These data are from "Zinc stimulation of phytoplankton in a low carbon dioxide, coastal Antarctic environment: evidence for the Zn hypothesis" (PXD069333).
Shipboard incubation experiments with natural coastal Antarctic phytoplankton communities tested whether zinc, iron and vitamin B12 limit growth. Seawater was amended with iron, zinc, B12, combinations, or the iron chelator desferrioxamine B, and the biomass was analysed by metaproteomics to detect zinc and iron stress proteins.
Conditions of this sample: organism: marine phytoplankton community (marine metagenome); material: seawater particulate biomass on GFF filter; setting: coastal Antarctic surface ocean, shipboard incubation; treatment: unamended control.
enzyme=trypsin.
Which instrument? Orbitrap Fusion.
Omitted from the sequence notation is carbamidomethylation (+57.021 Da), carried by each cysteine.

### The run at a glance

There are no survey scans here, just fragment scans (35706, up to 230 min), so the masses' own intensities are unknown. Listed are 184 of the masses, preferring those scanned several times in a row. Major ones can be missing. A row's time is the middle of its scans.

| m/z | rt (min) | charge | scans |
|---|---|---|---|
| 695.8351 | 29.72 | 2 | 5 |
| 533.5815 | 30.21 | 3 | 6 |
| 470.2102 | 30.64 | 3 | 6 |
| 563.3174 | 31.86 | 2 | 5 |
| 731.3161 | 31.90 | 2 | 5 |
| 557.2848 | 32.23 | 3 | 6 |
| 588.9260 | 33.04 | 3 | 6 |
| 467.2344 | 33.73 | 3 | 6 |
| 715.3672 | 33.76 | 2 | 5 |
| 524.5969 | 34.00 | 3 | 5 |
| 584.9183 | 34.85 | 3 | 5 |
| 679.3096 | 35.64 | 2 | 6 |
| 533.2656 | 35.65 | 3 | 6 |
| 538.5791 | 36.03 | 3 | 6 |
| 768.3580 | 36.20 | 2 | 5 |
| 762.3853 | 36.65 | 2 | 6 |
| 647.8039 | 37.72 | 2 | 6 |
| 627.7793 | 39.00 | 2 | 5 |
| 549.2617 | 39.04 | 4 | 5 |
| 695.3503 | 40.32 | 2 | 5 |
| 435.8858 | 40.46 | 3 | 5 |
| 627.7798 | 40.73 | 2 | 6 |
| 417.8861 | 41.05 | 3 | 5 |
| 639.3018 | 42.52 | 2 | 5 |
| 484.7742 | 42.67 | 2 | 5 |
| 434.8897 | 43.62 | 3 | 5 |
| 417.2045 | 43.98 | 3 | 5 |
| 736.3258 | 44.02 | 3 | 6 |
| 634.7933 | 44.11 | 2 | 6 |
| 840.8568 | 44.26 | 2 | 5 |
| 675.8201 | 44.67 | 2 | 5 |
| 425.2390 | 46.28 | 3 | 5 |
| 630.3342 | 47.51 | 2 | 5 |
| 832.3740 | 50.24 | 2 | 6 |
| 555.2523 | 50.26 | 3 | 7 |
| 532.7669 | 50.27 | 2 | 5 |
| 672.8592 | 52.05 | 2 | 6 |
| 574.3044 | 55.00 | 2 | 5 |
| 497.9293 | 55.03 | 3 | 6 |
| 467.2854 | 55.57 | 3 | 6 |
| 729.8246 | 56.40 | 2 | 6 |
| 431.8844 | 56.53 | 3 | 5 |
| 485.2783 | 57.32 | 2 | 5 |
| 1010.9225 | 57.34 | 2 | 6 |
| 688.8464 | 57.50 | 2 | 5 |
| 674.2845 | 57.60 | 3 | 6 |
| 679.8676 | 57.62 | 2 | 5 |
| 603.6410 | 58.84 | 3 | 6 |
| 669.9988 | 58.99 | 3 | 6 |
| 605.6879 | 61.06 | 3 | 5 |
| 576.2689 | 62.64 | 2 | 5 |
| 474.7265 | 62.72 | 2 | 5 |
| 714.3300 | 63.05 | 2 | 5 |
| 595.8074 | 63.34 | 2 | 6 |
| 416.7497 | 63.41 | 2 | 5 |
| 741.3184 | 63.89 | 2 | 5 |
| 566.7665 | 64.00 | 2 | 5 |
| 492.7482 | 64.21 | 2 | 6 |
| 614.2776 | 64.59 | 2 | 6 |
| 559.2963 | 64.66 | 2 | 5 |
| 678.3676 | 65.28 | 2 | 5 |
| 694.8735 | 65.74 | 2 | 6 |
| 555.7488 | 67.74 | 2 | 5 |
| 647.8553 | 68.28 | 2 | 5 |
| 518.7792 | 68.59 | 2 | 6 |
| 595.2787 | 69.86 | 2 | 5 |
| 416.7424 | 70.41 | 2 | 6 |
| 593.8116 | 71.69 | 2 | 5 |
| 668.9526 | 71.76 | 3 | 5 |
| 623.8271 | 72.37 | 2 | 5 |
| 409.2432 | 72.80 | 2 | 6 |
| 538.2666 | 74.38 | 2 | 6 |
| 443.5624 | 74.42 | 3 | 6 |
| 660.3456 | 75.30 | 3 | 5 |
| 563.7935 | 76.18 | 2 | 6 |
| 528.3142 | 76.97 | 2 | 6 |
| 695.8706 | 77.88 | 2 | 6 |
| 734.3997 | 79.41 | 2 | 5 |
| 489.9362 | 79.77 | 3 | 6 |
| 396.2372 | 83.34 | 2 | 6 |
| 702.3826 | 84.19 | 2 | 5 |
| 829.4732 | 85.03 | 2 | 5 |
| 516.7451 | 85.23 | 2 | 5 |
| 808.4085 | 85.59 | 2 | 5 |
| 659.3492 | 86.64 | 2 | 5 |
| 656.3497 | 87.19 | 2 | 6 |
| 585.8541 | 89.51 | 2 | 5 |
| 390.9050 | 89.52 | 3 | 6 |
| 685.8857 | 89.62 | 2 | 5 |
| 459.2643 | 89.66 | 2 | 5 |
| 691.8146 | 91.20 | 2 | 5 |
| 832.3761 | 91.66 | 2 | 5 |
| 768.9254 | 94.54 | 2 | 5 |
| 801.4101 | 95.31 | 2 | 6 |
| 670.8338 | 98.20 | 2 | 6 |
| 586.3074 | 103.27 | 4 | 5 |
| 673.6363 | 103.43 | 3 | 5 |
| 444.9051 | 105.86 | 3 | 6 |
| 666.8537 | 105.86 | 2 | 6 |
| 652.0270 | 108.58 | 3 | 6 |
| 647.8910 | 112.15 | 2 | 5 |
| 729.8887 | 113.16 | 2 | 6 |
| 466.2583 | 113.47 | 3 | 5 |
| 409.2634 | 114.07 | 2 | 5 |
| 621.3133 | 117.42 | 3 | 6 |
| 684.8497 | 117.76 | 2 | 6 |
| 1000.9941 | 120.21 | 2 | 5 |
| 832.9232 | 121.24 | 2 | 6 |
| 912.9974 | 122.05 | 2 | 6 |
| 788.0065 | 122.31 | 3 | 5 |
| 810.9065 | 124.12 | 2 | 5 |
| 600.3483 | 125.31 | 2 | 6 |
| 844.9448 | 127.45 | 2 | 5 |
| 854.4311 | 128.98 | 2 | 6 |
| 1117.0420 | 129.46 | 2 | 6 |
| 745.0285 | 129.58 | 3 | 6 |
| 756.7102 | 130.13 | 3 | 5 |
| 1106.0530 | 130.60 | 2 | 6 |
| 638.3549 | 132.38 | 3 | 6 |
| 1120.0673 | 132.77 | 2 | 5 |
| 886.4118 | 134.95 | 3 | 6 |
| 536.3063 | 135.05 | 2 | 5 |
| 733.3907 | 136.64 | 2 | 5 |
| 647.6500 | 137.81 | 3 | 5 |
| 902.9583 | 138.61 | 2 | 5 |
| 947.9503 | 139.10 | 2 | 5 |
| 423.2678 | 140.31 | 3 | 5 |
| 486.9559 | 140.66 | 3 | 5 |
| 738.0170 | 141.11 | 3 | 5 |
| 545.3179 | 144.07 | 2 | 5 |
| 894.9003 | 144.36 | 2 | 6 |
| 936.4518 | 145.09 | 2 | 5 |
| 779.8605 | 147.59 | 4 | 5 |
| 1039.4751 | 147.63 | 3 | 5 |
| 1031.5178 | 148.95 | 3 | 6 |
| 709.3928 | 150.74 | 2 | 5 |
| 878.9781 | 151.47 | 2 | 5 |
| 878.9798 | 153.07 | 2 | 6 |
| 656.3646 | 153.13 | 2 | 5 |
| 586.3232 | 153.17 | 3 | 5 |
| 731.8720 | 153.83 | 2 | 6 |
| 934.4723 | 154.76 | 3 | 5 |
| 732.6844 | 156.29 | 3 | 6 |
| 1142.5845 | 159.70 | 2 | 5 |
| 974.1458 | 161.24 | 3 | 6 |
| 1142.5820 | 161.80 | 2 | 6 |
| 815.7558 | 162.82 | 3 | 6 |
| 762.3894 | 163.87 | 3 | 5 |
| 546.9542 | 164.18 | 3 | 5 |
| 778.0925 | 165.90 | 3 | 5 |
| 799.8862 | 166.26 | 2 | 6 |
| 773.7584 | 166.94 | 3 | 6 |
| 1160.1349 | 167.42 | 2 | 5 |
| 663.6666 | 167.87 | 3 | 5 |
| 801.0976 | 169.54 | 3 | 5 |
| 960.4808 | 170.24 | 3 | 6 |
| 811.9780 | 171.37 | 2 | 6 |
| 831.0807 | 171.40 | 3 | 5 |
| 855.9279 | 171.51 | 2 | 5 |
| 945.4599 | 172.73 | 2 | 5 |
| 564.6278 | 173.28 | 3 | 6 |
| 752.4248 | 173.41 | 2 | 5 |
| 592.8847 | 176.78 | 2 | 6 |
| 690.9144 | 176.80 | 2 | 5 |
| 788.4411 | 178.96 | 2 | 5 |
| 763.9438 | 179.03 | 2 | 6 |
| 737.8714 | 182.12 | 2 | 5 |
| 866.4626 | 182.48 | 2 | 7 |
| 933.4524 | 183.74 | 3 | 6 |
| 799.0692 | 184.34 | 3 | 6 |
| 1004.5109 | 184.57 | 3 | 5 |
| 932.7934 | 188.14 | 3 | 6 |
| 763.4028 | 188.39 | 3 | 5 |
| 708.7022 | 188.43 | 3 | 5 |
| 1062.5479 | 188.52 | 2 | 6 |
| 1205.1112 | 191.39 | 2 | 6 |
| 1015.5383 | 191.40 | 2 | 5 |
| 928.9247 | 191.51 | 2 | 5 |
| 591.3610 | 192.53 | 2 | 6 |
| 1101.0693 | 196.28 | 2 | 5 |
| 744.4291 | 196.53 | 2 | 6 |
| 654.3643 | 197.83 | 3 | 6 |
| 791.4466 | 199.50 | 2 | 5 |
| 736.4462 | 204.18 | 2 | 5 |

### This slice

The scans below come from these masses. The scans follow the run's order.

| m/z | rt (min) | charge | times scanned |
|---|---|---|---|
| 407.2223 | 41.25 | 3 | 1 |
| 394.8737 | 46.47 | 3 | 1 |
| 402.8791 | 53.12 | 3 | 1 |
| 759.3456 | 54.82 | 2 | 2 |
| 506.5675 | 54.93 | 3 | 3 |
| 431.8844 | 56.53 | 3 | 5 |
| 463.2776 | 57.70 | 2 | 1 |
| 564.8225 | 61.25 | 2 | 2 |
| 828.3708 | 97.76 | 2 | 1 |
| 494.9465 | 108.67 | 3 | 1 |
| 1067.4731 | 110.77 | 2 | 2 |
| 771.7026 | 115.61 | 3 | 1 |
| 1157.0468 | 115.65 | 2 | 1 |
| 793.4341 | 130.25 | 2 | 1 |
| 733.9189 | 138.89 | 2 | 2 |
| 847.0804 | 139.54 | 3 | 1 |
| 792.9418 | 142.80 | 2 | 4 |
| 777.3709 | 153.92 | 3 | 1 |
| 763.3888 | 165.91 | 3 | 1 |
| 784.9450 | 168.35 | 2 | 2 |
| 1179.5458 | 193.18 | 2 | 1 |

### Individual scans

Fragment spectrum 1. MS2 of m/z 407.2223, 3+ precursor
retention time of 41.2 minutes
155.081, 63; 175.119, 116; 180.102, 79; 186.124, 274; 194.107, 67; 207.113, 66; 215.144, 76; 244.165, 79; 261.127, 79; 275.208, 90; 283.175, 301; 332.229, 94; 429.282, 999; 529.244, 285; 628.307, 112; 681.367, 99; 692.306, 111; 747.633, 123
Annotated peaks: y2 at 275.21, y3 at 332.23, y4 at 429.28, y4^2+ at 215.14, b2 at 261.13, b5 at 529.24, b6 at 692.31, b6-CH4SO at 628.31, int(GP) at 155.08, int(GK) at 186.12, int(PGK) at 283.18
Assignment: IM[+15.9949]GPNYVPGKK
Assignment confidence: 99%

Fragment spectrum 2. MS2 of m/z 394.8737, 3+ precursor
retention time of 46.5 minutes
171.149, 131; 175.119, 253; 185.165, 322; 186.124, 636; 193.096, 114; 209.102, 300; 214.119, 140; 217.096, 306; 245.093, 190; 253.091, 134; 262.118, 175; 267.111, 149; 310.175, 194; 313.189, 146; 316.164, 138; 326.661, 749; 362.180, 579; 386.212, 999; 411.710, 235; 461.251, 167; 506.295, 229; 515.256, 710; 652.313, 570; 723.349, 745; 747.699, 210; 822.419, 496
Annotated peaks: y1 at 175.12, y4 at 652.31, y4^2+ at 326.66, y6^2+ at 411.71, y7^2+ at 461.25, b2 at 262.12, b7 at 822.42, b2-NH3 at 245.09
Assignment: FNVLGYQWR
Assignment confidence: 99%

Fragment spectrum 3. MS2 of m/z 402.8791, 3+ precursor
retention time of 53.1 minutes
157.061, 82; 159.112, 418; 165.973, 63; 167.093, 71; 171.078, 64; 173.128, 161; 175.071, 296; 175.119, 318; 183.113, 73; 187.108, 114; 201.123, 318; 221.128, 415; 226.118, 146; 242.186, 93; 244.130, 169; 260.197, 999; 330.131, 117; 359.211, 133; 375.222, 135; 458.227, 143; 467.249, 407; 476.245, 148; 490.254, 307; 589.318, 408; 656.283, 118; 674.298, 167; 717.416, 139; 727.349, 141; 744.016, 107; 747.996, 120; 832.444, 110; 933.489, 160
Annotated peaks: y2 at 260.20, y3 at 375.22, y4 at 490.25, y5 at 589.32, y6 at 717.42, y6^2+ at 359.21, y7 at 832.44, y8 at 933.49, y8^2+ at 467.25, b2 at 175.07, y2-H2O at 242.19, b2-H2O at 157.06, int(SV-CO) at 159.11, int(VT-CO) at 173.13, int(VT-H2O) at 183.11, int(SV) at 187.11, int(VT) at 201.12, int(DK) at 244.13, int(VDD) at 330.13, int(DKVD) at 458.23
Assignment: SSVTDKVDDLK
Assignment confidence: 99%

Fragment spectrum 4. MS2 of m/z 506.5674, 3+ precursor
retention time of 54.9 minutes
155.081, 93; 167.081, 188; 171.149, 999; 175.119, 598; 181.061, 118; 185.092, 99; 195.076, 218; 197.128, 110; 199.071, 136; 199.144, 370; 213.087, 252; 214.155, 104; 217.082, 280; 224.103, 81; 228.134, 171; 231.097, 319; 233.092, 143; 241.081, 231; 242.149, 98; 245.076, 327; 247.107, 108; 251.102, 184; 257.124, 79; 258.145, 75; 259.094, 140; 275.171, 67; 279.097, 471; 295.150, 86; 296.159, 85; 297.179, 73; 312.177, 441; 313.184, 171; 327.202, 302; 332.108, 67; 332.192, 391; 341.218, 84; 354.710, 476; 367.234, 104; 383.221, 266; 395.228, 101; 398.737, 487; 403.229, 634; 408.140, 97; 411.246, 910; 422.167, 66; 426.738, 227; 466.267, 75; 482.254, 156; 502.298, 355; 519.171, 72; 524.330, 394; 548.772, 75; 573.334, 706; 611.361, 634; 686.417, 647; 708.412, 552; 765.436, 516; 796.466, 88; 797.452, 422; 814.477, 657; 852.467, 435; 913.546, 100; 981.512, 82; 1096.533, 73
Annotated peaks: y1 at 175.12, y2 at 312.18, y3 at 411.25, y4 at 524.33, y5 at 611.36, y6 at 708.41, y6^2+ at 354.71, y7 at 765.44, y7^2+ at 383.22, y8 at 852.47, y8^2+ at 426.74, y9 at 981.51, y10 at 1096.53, y10^2+ at 548.77, b2 at 259.09, y2-NH3 at 295.15, y5-H2O^2+ at 297.18, y9-H2O^2+ at 482.25, b2-H2O at 241.08, b4-H2O at 519.17, a2 at 231.10, int(DES) at 332.11, int(EYD) at 408.14
Assignment: EEYDESGPSIVHR
Assignment confidence: 99%

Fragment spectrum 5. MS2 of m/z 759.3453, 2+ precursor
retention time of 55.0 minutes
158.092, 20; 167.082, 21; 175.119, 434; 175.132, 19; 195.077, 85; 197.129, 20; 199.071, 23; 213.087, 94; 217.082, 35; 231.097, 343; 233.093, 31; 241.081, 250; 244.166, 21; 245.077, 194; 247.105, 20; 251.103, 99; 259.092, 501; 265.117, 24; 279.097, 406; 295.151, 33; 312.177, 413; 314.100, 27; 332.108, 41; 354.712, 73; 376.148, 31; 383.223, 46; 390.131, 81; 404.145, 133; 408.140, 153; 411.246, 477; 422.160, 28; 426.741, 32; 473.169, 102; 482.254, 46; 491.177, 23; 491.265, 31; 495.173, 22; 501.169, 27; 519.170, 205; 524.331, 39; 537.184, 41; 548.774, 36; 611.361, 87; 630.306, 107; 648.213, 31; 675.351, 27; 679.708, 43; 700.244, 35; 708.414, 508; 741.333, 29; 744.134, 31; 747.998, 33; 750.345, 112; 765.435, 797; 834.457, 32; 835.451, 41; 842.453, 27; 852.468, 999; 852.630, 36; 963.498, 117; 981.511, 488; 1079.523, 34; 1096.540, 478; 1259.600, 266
Same neutral mass as scan 4, in a different charge state and at about the same time. The peaks in common include that scan's y6^2+, y7, y7^2+, y8, y8^2+, y9, y10 and y10^2+.
Annotated peaks: y1 at 175.12, y2 at 312.18, y3 at 411.25, y4 at 524.33, y5 at 611.36, y6 at 708.41, y6^2+ at 354.71, y7 at 765.44, y7^2+ at 383.22, y8 at 852.47, y8^2+ at 426.74, y9 at 981.51, y9^2+ at 491.27, y10 at 1096.54, y10^2+ at 548.77, y11 at 1259.60, y11^2+ at 630.31, b2 at 259.09, b3 at 422.16, b4 at 537.18, y1-NH3 at 158.09, y2-NH3 at 295.15, y8-H2O at 834.46, y8-NH3 at 835.45, y9-H2O at 963.50, y9-H2O^2+ at 482.25, y10-NH3 at 1079.52, b2-H2O at 241.08, b3-H2O at 404.15, b4-H2O at 519.17, b5-H2O at 648.21, a2 at 231.10, parent-H2O^2+ at 750.35, int(ES-H2O) at 199.07, int(ES) at 217.08, int(DE) at 245.08, int(YD-CO) at 251.10, int(YD) at 279.10, int(DES-H2O) at 314.10, int(DES) at 332.11, int(EYD-H2O) at 390.13, int(EYD) at 408.14, int(YDES) at 495.17
Assignment: EEYDESGPSIVHR
Assignment confidence: 99%

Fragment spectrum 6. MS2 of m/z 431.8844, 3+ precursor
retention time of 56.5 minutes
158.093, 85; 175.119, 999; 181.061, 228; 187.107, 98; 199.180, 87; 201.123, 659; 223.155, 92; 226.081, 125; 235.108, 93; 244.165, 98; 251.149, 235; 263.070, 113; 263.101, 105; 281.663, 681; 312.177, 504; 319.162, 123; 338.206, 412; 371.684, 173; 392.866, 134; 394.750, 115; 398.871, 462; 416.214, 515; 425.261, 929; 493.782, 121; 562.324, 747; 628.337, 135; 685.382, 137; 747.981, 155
Annotated peaks: y1 at 175.12, y2 at 312.18, y3 at 425.26, y4 at 562.32, y4^2+ at 281.66, y5^2+ at 338.21, y6^2+ at 394.75, y1-NH3 at 158.09, b2-H2O at 226.08, int(LH-CO) at 223.16, int(LH) at 251.15, int(DM[+15.9949]) at 263.07
Assignment: ENDM[+15.9949]LLHLHR
Assignment confidence: 99%

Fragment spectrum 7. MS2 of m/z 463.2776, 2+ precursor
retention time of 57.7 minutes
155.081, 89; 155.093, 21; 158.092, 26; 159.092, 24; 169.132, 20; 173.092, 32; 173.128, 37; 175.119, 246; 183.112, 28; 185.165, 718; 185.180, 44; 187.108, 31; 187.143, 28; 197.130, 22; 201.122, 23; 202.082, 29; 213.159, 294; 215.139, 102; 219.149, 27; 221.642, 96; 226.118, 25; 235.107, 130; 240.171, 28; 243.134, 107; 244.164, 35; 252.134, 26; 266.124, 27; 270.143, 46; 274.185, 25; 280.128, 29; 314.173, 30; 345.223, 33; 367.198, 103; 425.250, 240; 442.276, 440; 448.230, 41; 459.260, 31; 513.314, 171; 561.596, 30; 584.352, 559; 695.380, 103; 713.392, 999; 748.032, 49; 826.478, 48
Annotated peaks: y1 at 175.12, y3 at 345.22, y4 at 442.28, y4^2+ at 221.64, y5 at 513.31, y6 at 584.35, y7 at 713.39, y8 at 826.48, b2 at 213.16, y1-NH3 at 158.09, y4-NH3 at 425.25, y7-H2O at 695.38, a2 at 185.17, int(PG) at 155.08, int(LE-CO) at 215.14, int(APG) at 226.12, int(LE) at 243.13, int(LEA) at 314.17
Assignment: VLEAAPGIR
Assignment confidence: 99%

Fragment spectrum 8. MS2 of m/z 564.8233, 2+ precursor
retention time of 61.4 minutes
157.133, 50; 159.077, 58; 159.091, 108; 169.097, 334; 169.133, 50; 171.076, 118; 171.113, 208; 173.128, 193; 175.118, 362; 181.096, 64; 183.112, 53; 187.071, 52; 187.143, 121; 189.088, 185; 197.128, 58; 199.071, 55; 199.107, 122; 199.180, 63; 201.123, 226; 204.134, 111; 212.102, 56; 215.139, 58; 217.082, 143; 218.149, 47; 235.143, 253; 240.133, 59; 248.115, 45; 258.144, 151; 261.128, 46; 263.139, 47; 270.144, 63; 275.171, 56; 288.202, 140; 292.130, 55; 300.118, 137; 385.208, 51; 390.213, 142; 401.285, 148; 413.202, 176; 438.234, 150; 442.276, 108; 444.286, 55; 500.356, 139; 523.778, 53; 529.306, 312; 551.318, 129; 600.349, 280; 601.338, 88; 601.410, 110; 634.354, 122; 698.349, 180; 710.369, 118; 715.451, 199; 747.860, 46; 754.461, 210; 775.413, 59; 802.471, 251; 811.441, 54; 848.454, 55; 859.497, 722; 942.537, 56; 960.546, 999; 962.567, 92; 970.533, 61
Annotated peaks: y1 at 175.12, y2 at 288.20, y3 at 401.29, y4 at 500.36, y6 at 715.45, y7 at 802.47, y8 at 859.50, y9 at 960.55, y10^2+ at 529.31, b2 at 169.10, b3 at 270.14, y9-H2O at 942.54, int(TG) at 159.08, int(PT-CO) at 171.11, int(TV-CO) at 173.13, int(PT-H2O) at 181.10, int(TV-H2O) at 183.11, int(PT) at 199.11, int(TV) at 201.12
Assignment: APTGSNTVLLR
Assignment confidence: 99%

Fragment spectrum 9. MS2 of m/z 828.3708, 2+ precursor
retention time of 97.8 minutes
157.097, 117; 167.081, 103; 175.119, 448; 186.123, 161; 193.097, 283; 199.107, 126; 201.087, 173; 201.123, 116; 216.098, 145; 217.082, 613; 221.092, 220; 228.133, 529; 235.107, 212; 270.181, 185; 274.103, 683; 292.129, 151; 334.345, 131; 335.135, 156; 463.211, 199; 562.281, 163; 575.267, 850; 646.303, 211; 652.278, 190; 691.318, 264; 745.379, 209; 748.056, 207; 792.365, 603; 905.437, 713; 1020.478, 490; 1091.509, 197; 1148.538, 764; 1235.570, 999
Annotated peaks: y1 at 175.12, y3 at 463.21, y4 at 562.28, y5 at 691.32, y6 at 792.37, y8 at 1020.48, y9 at 1091.51, y10 at 1148.54, y11 at 1235.57, b2 at 217.08, b3 at 274.10, int(SGA) at 216.10, int(FS) at 235.11, int(GFS) at 292.13
Assignment: TDGFSGADITEVCQR
Assignment confidence: 99%

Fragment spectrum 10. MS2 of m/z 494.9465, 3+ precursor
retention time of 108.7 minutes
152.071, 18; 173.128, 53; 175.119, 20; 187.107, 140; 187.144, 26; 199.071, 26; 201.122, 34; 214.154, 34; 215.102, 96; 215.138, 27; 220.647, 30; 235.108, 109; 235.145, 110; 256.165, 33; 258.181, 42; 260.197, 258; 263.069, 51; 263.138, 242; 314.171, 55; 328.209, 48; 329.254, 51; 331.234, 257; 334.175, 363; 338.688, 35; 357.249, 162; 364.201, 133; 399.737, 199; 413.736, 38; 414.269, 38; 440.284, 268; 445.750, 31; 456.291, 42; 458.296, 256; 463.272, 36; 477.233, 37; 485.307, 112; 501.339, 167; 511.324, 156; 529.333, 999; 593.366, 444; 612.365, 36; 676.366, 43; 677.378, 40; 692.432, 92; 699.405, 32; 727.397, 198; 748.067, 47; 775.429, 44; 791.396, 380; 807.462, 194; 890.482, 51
Annotated peaks: y2 at 260.20, y3 at 331.23, y5 at 593.37, y6 at 692.43, y7 at 807.46, b5 at 529.33, b6 at 676.37, b6^2+ at 338.69, b7 at 791.40, b5-H2O at 511.32, b5-H2O^2+ at 256.17, b7-CH4SO at 727.40, a5 at 501.34, int(TV-CO) at 173.13, int(DV-CO) at 187.11, int(TV) at 201.12, int(DV) at 215.10, int(YA) at 235.11, int(VY-CO) at 235.15, int(M[+15.9949]D) at 263.07, int(VY) at 263.14, int(DVV) at 314.17, int(VYA) at 334.18, int(DVVY) at 477.23
Assignment: KTVTVM[+15.9949]DVVYALK
Assignment confidence: 99%

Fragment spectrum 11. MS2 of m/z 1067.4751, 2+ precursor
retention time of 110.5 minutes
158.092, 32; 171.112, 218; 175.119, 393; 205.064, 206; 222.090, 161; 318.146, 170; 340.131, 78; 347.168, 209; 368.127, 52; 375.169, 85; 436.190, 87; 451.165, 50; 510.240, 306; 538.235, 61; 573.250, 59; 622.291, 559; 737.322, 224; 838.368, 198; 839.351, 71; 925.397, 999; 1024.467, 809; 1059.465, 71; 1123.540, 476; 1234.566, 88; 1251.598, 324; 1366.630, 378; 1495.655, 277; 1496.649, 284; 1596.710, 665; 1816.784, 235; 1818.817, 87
Annotated peaks: y1 at 175.12, y3 at 347.17, y5 at 622.29, y6 at 737.32, y7 at 838.37, y8 at 925.40, y9 at 1024.47, y10 at 1123.54, y11 at 1251.60, y12 at 1366.63, y13 at 1495.66, y14 at 1596.71, y16 at 1816.78, b2 at 171.11, b3 at 318.15, b4 at 375.17, b5 at 538.24, y1-NH3 at 158.09, y11-NH3 at 1234.57, a5 at 510.24, int(M[+15.9949]G) at 205.06, int(M[+15.9949]GY) at 368.13, y13 iso1 at 1496.65
Assignment: GIM[+15.9949]GYTEDQVVSTDFQGDR
Assignment confidence: 99%

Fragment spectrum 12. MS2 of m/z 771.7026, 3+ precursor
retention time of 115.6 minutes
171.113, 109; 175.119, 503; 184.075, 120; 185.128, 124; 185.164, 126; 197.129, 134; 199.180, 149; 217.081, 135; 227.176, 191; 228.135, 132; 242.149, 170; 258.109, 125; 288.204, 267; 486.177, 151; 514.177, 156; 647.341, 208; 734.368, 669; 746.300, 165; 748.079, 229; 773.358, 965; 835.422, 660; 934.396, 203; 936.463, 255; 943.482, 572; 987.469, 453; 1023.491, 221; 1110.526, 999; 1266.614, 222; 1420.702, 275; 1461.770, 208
Annotated peaks: y1 at 175.12, y2 at 288.20, y5 at 647.34, y6 at 734.37, y7 at 835.42, y8 at 936.46, y9 at 1023.49, y10 at 1110.53, y12 at 1266.61, b9 at 934.40, b3-H2O at 258.11, int(IG) at 171.11, int(LA) at 185.13, int(QL) at 242.15
Assignment: STSCDQLAAIGVSSTTSTEEIR
Assignment confidence: 90%

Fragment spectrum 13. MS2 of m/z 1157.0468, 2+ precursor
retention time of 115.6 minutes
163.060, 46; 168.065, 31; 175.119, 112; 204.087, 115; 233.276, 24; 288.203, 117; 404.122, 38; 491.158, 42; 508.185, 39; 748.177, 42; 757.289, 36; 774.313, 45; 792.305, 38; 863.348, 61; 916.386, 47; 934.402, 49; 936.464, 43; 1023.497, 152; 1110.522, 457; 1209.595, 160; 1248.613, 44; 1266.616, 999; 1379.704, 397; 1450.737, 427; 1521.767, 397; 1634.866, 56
Same neutral mass as scan 12, at another charge and at about the same time. The peaks in common include that scan's b9, y1, y2, y8, y9, y10 and y12.
Annotated peaks: y1 at 175.12, y2 at 288.20, y8 at 936.46, y9 at 1023.50, y10 at 1110.52, y11 at 1209.60, y12 at 1266.62, y13 at 1379.70, y14 at 1450.74, y15 at 1521.77, y16 at 1634.87, b7 at 792.31, b8 at 863.35, b9 at 934.40, y12-H2O at 1248.61, b7-H2O at 774.31, b9-H2O at 916.39, int(CDQ) at 404.12, int(SCDQ) at 491.16
Assignment: STSCDQLAAIGVSSTTSTEEIR
Assignment confidence: 99%

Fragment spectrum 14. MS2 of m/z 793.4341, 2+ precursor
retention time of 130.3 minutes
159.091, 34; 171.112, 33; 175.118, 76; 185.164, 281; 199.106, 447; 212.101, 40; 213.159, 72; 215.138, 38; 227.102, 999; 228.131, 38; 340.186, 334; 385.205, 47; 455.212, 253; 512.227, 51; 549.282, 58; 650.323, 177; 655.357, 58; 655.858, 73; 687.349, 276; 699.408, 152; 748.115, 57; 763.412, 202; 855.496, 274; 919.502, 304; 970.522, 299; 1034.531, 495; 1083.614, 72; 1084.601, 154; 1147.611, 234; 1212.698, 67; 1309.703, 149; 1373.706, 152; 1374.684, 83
Annotated peaks: y1 at 175.12, y5 at 549.28, y6 at 650.32, y7 at 763.41, y9 at 919.50, y10 at 1034.53, y11 at 1147.61, y13 at 1373.71, y13^2+ at 687.35, b2 at 213.16, y7-CH4SO at 699.41, y10-CH4SO at 970.52, y11-CH4SO at 1083.61, y13-CH4SO at 1309.70, y13-CH4SO^2+ at 655.36, a2 at 185.16, int(IPE) at 340.19, int(LN[+0.9840]GV) at 385.21, int(PELN[+0.9840]) at 455.21, y13-CH4SO^2+ iso1 at 655.86
Assignment: VIPELN[+0.9840]GVLTGM[+15.9949]AVR
Assignment confidence: 99%

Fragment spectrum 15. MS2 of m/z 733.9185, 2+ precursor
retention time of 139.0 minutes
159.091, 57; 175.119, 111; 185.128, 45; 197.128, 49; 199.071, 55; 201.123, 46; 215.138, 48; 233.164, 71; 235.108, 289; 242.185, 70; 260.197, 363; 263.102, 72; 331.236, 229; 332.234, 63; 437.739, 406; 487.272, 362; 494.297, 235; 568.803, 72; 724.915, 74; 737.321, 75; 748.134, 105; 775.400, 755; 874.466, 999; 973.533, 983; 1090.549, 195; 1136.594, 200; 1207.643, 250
Compared with scan 10, the neutral mass is about 16.00 Da lighter. Shared peaks include that scan's y2 and y3. Shifted by that mass: that scan's b7 to 775.40.
Annotated peaks: y2 at 260.20, y3 at 331.24, y4 at 494.30, b7 at 775.40, b8 at 874.47, b8^2+ at 437.74, b9 at 973.53, b9^2+ at 487.27, b10 at 1136.59, b10^2+ at 568.80, b11 at 1207.64, y2-H2O at 242.19, parent-H2O^2+ at 724.92, int(AL) at 185.13, int(TV) at 201.12, int(YA) at 235.11
Assignment: KTVTVMDVVYALK
Assignment confidence: 90%

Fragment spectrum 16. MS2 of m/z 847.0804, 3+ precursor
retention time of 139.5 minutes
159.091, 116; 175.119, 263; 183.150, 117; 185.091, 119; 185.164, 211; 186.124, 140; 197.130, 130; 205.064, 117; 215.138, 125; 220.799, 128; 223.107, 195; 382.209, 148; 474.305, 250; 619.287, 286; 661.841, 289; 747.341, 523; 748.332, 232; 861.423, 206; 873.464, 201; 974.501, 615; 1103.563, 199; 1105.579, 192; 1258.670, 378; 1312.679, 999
Annotated peaks: none made
Assignment: not identified

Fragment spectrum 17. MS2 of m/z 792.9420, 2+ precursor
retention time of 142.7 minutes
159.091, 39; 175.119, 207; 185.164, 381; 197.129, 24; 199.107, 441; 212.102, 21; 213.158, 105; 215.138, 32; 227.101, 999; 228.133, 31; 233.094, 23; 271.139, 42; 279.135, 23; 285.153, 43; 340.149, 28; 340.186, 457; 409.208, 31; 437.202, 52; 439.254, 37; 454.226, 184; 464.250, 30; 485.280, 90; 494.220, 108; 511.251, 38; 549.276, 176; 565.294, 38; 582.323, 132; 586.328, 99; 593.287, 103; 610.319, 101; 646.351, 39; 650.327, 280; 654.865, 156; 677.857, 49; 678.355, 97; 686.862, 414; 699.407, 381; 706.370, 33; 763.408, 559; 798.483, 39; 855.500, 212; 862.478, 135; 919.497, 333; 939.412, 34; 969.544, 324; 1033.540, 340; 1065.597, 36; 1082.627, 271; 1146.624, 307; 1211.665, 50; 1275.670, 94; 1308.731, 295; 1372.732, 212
Relative to scan 14, the neutral mass is about 0.98 Da lighter. Shared peaks include scan 14's b2, y1, y5, y6, y7 and y9. Shifted by that mass, divided by the ion's charge: scan 14's y10 to 1033.54, y11 to 1146.62, y13 to 1372.73, y13^2+ to 686.86.
Annotated peaks: y1 at 175.12, y5 at 549.28, y6 at 650.33, y7 at 763.41, y8 at 862.48, y9 at 919.50, y10 at 1033.54, y11 at 1146.62, y12 at 1275.67, y13 at 1372.73, y13^2+ at 686.86, b2 at 213.16, b4 at 439.25, y5-CH4SO at 485.28, y6-CH4SO at 586.33, y7-CH4SO at 699.41, y8-CH4SO at 798.48, y9-CH4SO at 855.50, y10-CH4SO at 969.54, y11-CH4SO at 1082.63, y12-CH4SO at 1211.67, y13-CH4SO^2+ at 654.87, y13-H2O^2+ at 677.86, y13-NH3^2+ at 678.36, b7-NH3 at 706.37, a2 at 185.16, int(LT-H2O) at 197.13, int(PE-CO) at 199.11, int(LT) at 215.14, int(PE) at 227.10, int(LN) at 228.13, int(NGV) at 271.14, int(LNG) at 285.15, int(IPE) at 340.19, int(PELN) at 454.23, int(PELNG) at 511.25, int(PELNGV) at 610.32
Assignment: VIPELNGVLTGM[+15.9949]AVR
Assignment confidence: 99%

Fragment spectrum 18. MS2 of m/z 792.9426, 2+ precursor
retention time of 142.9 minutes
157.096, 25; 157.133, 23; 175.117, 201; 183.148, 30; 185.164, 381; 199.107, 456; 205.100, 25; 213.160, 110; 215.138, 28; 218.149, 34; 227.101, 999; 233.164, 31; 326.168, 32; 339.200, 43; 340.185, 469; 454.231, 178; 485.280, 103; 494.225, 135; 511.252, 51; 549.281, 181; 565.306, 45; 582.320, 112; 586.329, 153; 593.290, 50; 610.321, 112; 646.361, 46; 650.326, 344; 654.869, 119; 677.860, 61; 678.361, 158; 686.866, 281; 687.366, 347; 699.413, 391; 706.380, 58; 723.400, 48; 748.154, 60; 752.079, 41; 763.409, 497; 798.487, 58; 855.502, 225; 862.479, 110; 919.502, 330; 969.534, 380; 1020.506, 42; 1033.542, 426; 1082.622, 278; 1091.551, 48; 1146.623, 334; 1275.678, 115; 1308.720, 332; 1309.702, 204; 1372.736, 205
The same precursor as scan 17 and at about the same time. Shared peaks include scan 17's y7, y8, y9, y10, y11, y12, y13 and y13^2+.
Annotated peaks: y1 at 175.12, y5 at 549.28, y6 at 650.33, y7 at 763.41, y8 at 862.48, y9 at 919.50, y10 at 1033.54, y11 at 1146.62, y12 at 1275.68, y13 at 1372.74, y13^2+ at 686.87, b2 at 213.16, b7 at 723.40, y5-CH4SO at 485.28, y6-CH4SO at 586.33, y7-CH4SO at 699.41, y8-CH4SO at 798.49, y9-CH4SO at 855.50, y11-CH4SO at 1082.62, y11-NH3^2+ at 565.31, y13-CH4SO at 1308.72, y13-CH4SO^2+ at 654.87, y13-H2O^2+ at 677.86, y13-NH3^2+ at 678.36, b7-NH3 at 706.38, a2 at 185.16, int(GV) at 157.10, int(PE-CO) at 199.11, int(LT) at 215.14, int(PE) at 227.10, int(IPE) at 340.19, int(PELN) at 454.23, int(PELNG) at 511.25, int(PELNGV) at 610.32, y13^2+ iso1 at 687.37
Assignment: VIPELNGVLTGM[+15.9949]AVR
Assignment confidence: 99%

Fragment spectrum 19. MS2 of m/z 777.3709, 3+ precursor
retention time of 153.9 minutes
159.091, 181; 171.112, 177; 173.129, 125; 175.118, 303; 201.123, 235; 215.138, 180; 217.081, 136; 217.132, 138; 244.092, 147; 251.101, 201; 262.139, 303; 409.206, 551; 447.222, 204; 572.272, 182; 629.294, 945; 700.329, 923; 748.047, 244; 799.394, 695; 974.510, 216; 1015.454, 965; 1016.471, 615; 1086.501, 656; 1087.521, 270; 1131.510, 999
Annotated peaks: y2 at 262.14, y3 at 409.21, y4 at 572.27, y5 at 629.29, y6 at 700.33, y7 at 799.39, y9 at 1015.45, y10 at 1086.50, b11 at 1131.51, int(GL) at 171.11, int(LS-CO) at 173.13, int(LS) at 201.12, int(SE) at 217.08
Assignment: KLSTPQGDCSGLASEVAGYFDK
Assignment confidence: 90%

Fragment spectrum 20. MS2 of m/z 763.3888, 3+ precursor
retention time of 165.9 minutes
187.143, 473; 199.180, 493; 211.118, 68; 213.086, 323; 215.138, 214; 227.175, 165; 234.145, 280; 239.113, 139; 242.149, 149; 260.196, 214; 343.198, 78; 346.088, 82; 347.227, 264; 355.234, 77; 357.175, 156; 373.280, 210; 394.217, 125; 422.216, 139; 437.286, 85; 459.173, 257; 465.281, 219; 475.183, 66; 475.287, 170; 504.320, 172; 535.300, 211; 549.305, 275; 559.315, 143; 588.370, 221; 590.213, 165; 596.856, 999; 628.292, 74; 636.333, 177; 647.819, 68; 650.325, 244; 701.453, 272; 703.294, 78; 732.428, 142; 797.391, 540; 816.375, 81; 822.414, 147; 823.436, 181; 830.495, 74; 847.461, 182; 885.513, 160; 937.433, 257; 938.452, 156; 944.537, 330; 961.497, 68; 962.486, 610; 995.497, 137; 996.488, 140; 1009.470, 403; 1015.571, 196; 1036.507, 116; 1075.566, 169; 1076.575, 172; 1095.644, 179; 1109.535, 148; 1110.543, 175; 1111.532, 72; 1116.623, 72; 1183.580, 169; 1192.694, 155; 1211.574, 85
Annotated peaks: y2 at 234.15, y3 at 347.23, y4 at 475.29, y5 at 588.37, y6 at 701.45, y7 at 830.50, y8 at 944.54, y9 at 1015.57, y10 at 1116.62, b4 at 422.22, b5 at 535.30, b6 at 650.33, b7 at 797.39, b9 at 1009.47, b11-H2O^2+ at 628.29, a4 at 394.22, int(LLQ) at 355.23, int(NEL) at 357.18, int(DFPD) at 475.18
Assignment: VANHIDFPDYTANELLQISK
Assignment confidence: 99%

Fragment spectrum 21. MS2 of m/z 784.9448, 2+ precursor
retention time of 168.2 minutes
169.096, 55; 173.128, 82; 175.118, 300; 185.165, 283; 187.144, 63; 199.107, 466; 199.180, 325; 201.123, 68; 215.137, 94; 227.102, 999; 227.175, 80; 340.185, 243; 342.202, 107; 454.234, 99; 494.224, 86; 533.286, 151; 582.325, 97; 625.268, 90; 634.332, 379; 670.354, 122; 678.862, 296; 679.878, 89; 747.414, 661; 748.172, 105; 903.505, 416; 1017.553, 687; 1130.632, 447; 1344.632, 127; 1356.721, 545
Relative to scan 17, the neutral mass is about 15.99 Da lighter. Shared peaks include that scan's y1. Moved by the same mass: that scan's y5 to 533.29, y6 to 634.33, y7 to 747.41, y9 to 903.51, y10 to 1017.55.
Annotated peaks: y1 at 175.12, y5 at 533.29, y6 at 634.33, y7 at 747.41, y9 at 903.51, y10 at 1017.55, y11 at 1130.63, y13 at 1356.72, y13^2+ at 678.86, y13-NH3^2+ at 670.35, a2 at 185.17, int(LT-CO) at 187.14, int(PE-CO) at 199.11, int(LT) at 215.14, int(PE) at 227.10, int(IPE) at 340.19
Assignment: VIPELNGVLTGMAVR
Assignment confidence: 99%

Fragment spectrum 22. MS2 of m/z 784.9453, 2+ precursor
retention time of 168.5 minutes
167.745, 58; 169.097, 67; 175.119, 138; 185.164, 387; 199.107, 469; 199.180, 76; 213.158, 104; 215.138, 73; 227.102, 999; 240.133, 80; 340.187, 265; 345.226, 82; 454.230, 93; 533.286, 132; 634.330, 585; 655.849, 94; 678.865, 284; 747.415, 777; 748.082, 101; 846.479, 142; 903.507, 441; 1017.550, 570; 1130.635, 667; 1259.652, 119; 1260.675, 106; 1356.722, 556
Same precursor as scan 21 and at about the same time. Shared peaks include that scan's y5, y6, y7, y9, y10, y11, y13 and y13^2+.
Annotated peaks: y1 at 175.12, y3 at 345.23, y5 at 533.29, y6 at 634.33, y7 at 747.42, y8 at 846.48, y9 at 903.51, y10 at 1017.55, y11 at 1130.64, y13 at 1356.72, y13^2+ at 678.87, b2 at 213.16, a2 at 185.16, int(PE-CO) at 199.11, int(LT) at 215.14, int(PE) at 227.10, int(IPE) at 340.19, int(PELN) at 454.23
Assignment: VIPELNGVLTGMAVR
Assignment confidence: 99%

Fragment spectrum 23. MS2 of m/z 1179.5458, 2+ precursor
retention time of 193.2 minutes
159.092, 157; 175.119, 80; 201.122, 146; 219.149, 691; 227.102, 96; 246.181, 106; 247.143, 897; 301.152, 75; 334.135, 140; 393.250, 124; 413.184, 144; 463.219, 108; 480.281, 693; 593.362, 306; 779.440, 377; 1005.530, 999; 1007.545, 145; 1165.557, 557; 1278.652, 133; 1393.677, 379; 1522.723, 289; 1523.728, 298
Annotated peaks: y2 at 246.18, y3 at 393.25, y4 at 480.28, y5 at 593.36, y6 at 779.44, y8 at 1005.53, y9 at 1165.56, y10 at 1278.65, y12 at 1522.72, b2 at 247.14, a2 at 219.15, int(IS) at 201.12, int(PE) at 227.10, int(PEW) at 413.18, int(FISD) at 463.22, immonium W at 159.09, y12 iso1 at 1523.73
Assignment: VFISDNCDELCPEWLSFVK
Assignment confidence: 99%

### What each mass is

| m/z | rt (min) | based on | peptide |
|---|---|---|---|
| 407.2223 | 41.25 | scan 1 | IM[+15.9949]GPNYVPGKK |
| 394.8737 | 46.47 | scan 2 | FNVLGYQWR |
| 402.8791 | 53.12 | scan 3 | SSVTDKVDDLK |
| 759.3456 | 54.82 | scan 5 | EEYDESGPSIVHR |
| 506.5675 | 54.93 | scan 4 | EEYDESGPSIVHR |
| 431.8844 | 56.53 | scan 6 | ENDM[+15.9949]LLHLHR |
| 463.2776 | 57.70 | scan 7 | VLEAAPGIR |
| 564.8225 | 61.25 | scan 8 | APTGSNTVLLR |
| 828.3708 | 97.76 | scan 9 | TDGFSGADITEVCQR |
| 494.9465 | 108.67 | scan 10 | KTVTVM[+15.9949]DVVYALK |
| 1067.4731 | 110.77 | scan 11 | GIM[+15.9949]GYTEDQVVSTDFQGDR |
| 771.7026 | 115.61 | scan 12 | STSCDQLAAIGVSSTTSTEEIR |
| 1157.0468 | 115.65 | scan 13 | STSCDQLAAIGVSSTTSTEEIR |
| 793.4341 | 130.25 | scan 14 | VIPELN[+0.9840]GVLTGM[+15.9949]AVR |
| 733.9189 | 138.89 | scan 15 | KTVTVMDVVYALK |
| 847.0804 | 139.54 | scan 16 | unassigned |
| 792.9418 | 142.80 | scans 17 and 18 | VIPELNGVLTGM[+15.9949]AVR |
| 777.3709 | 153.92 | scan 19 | KLSTPQGDCSGLASEVAGYFDK |
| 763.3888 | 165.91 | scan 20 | VANHIDFPDYTANELLQISK |
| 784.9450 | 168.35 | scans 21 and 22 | VIPELNGVLTGMAVR |
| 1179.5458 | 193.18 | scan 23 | VFISDNCDELCPEWLSFVK |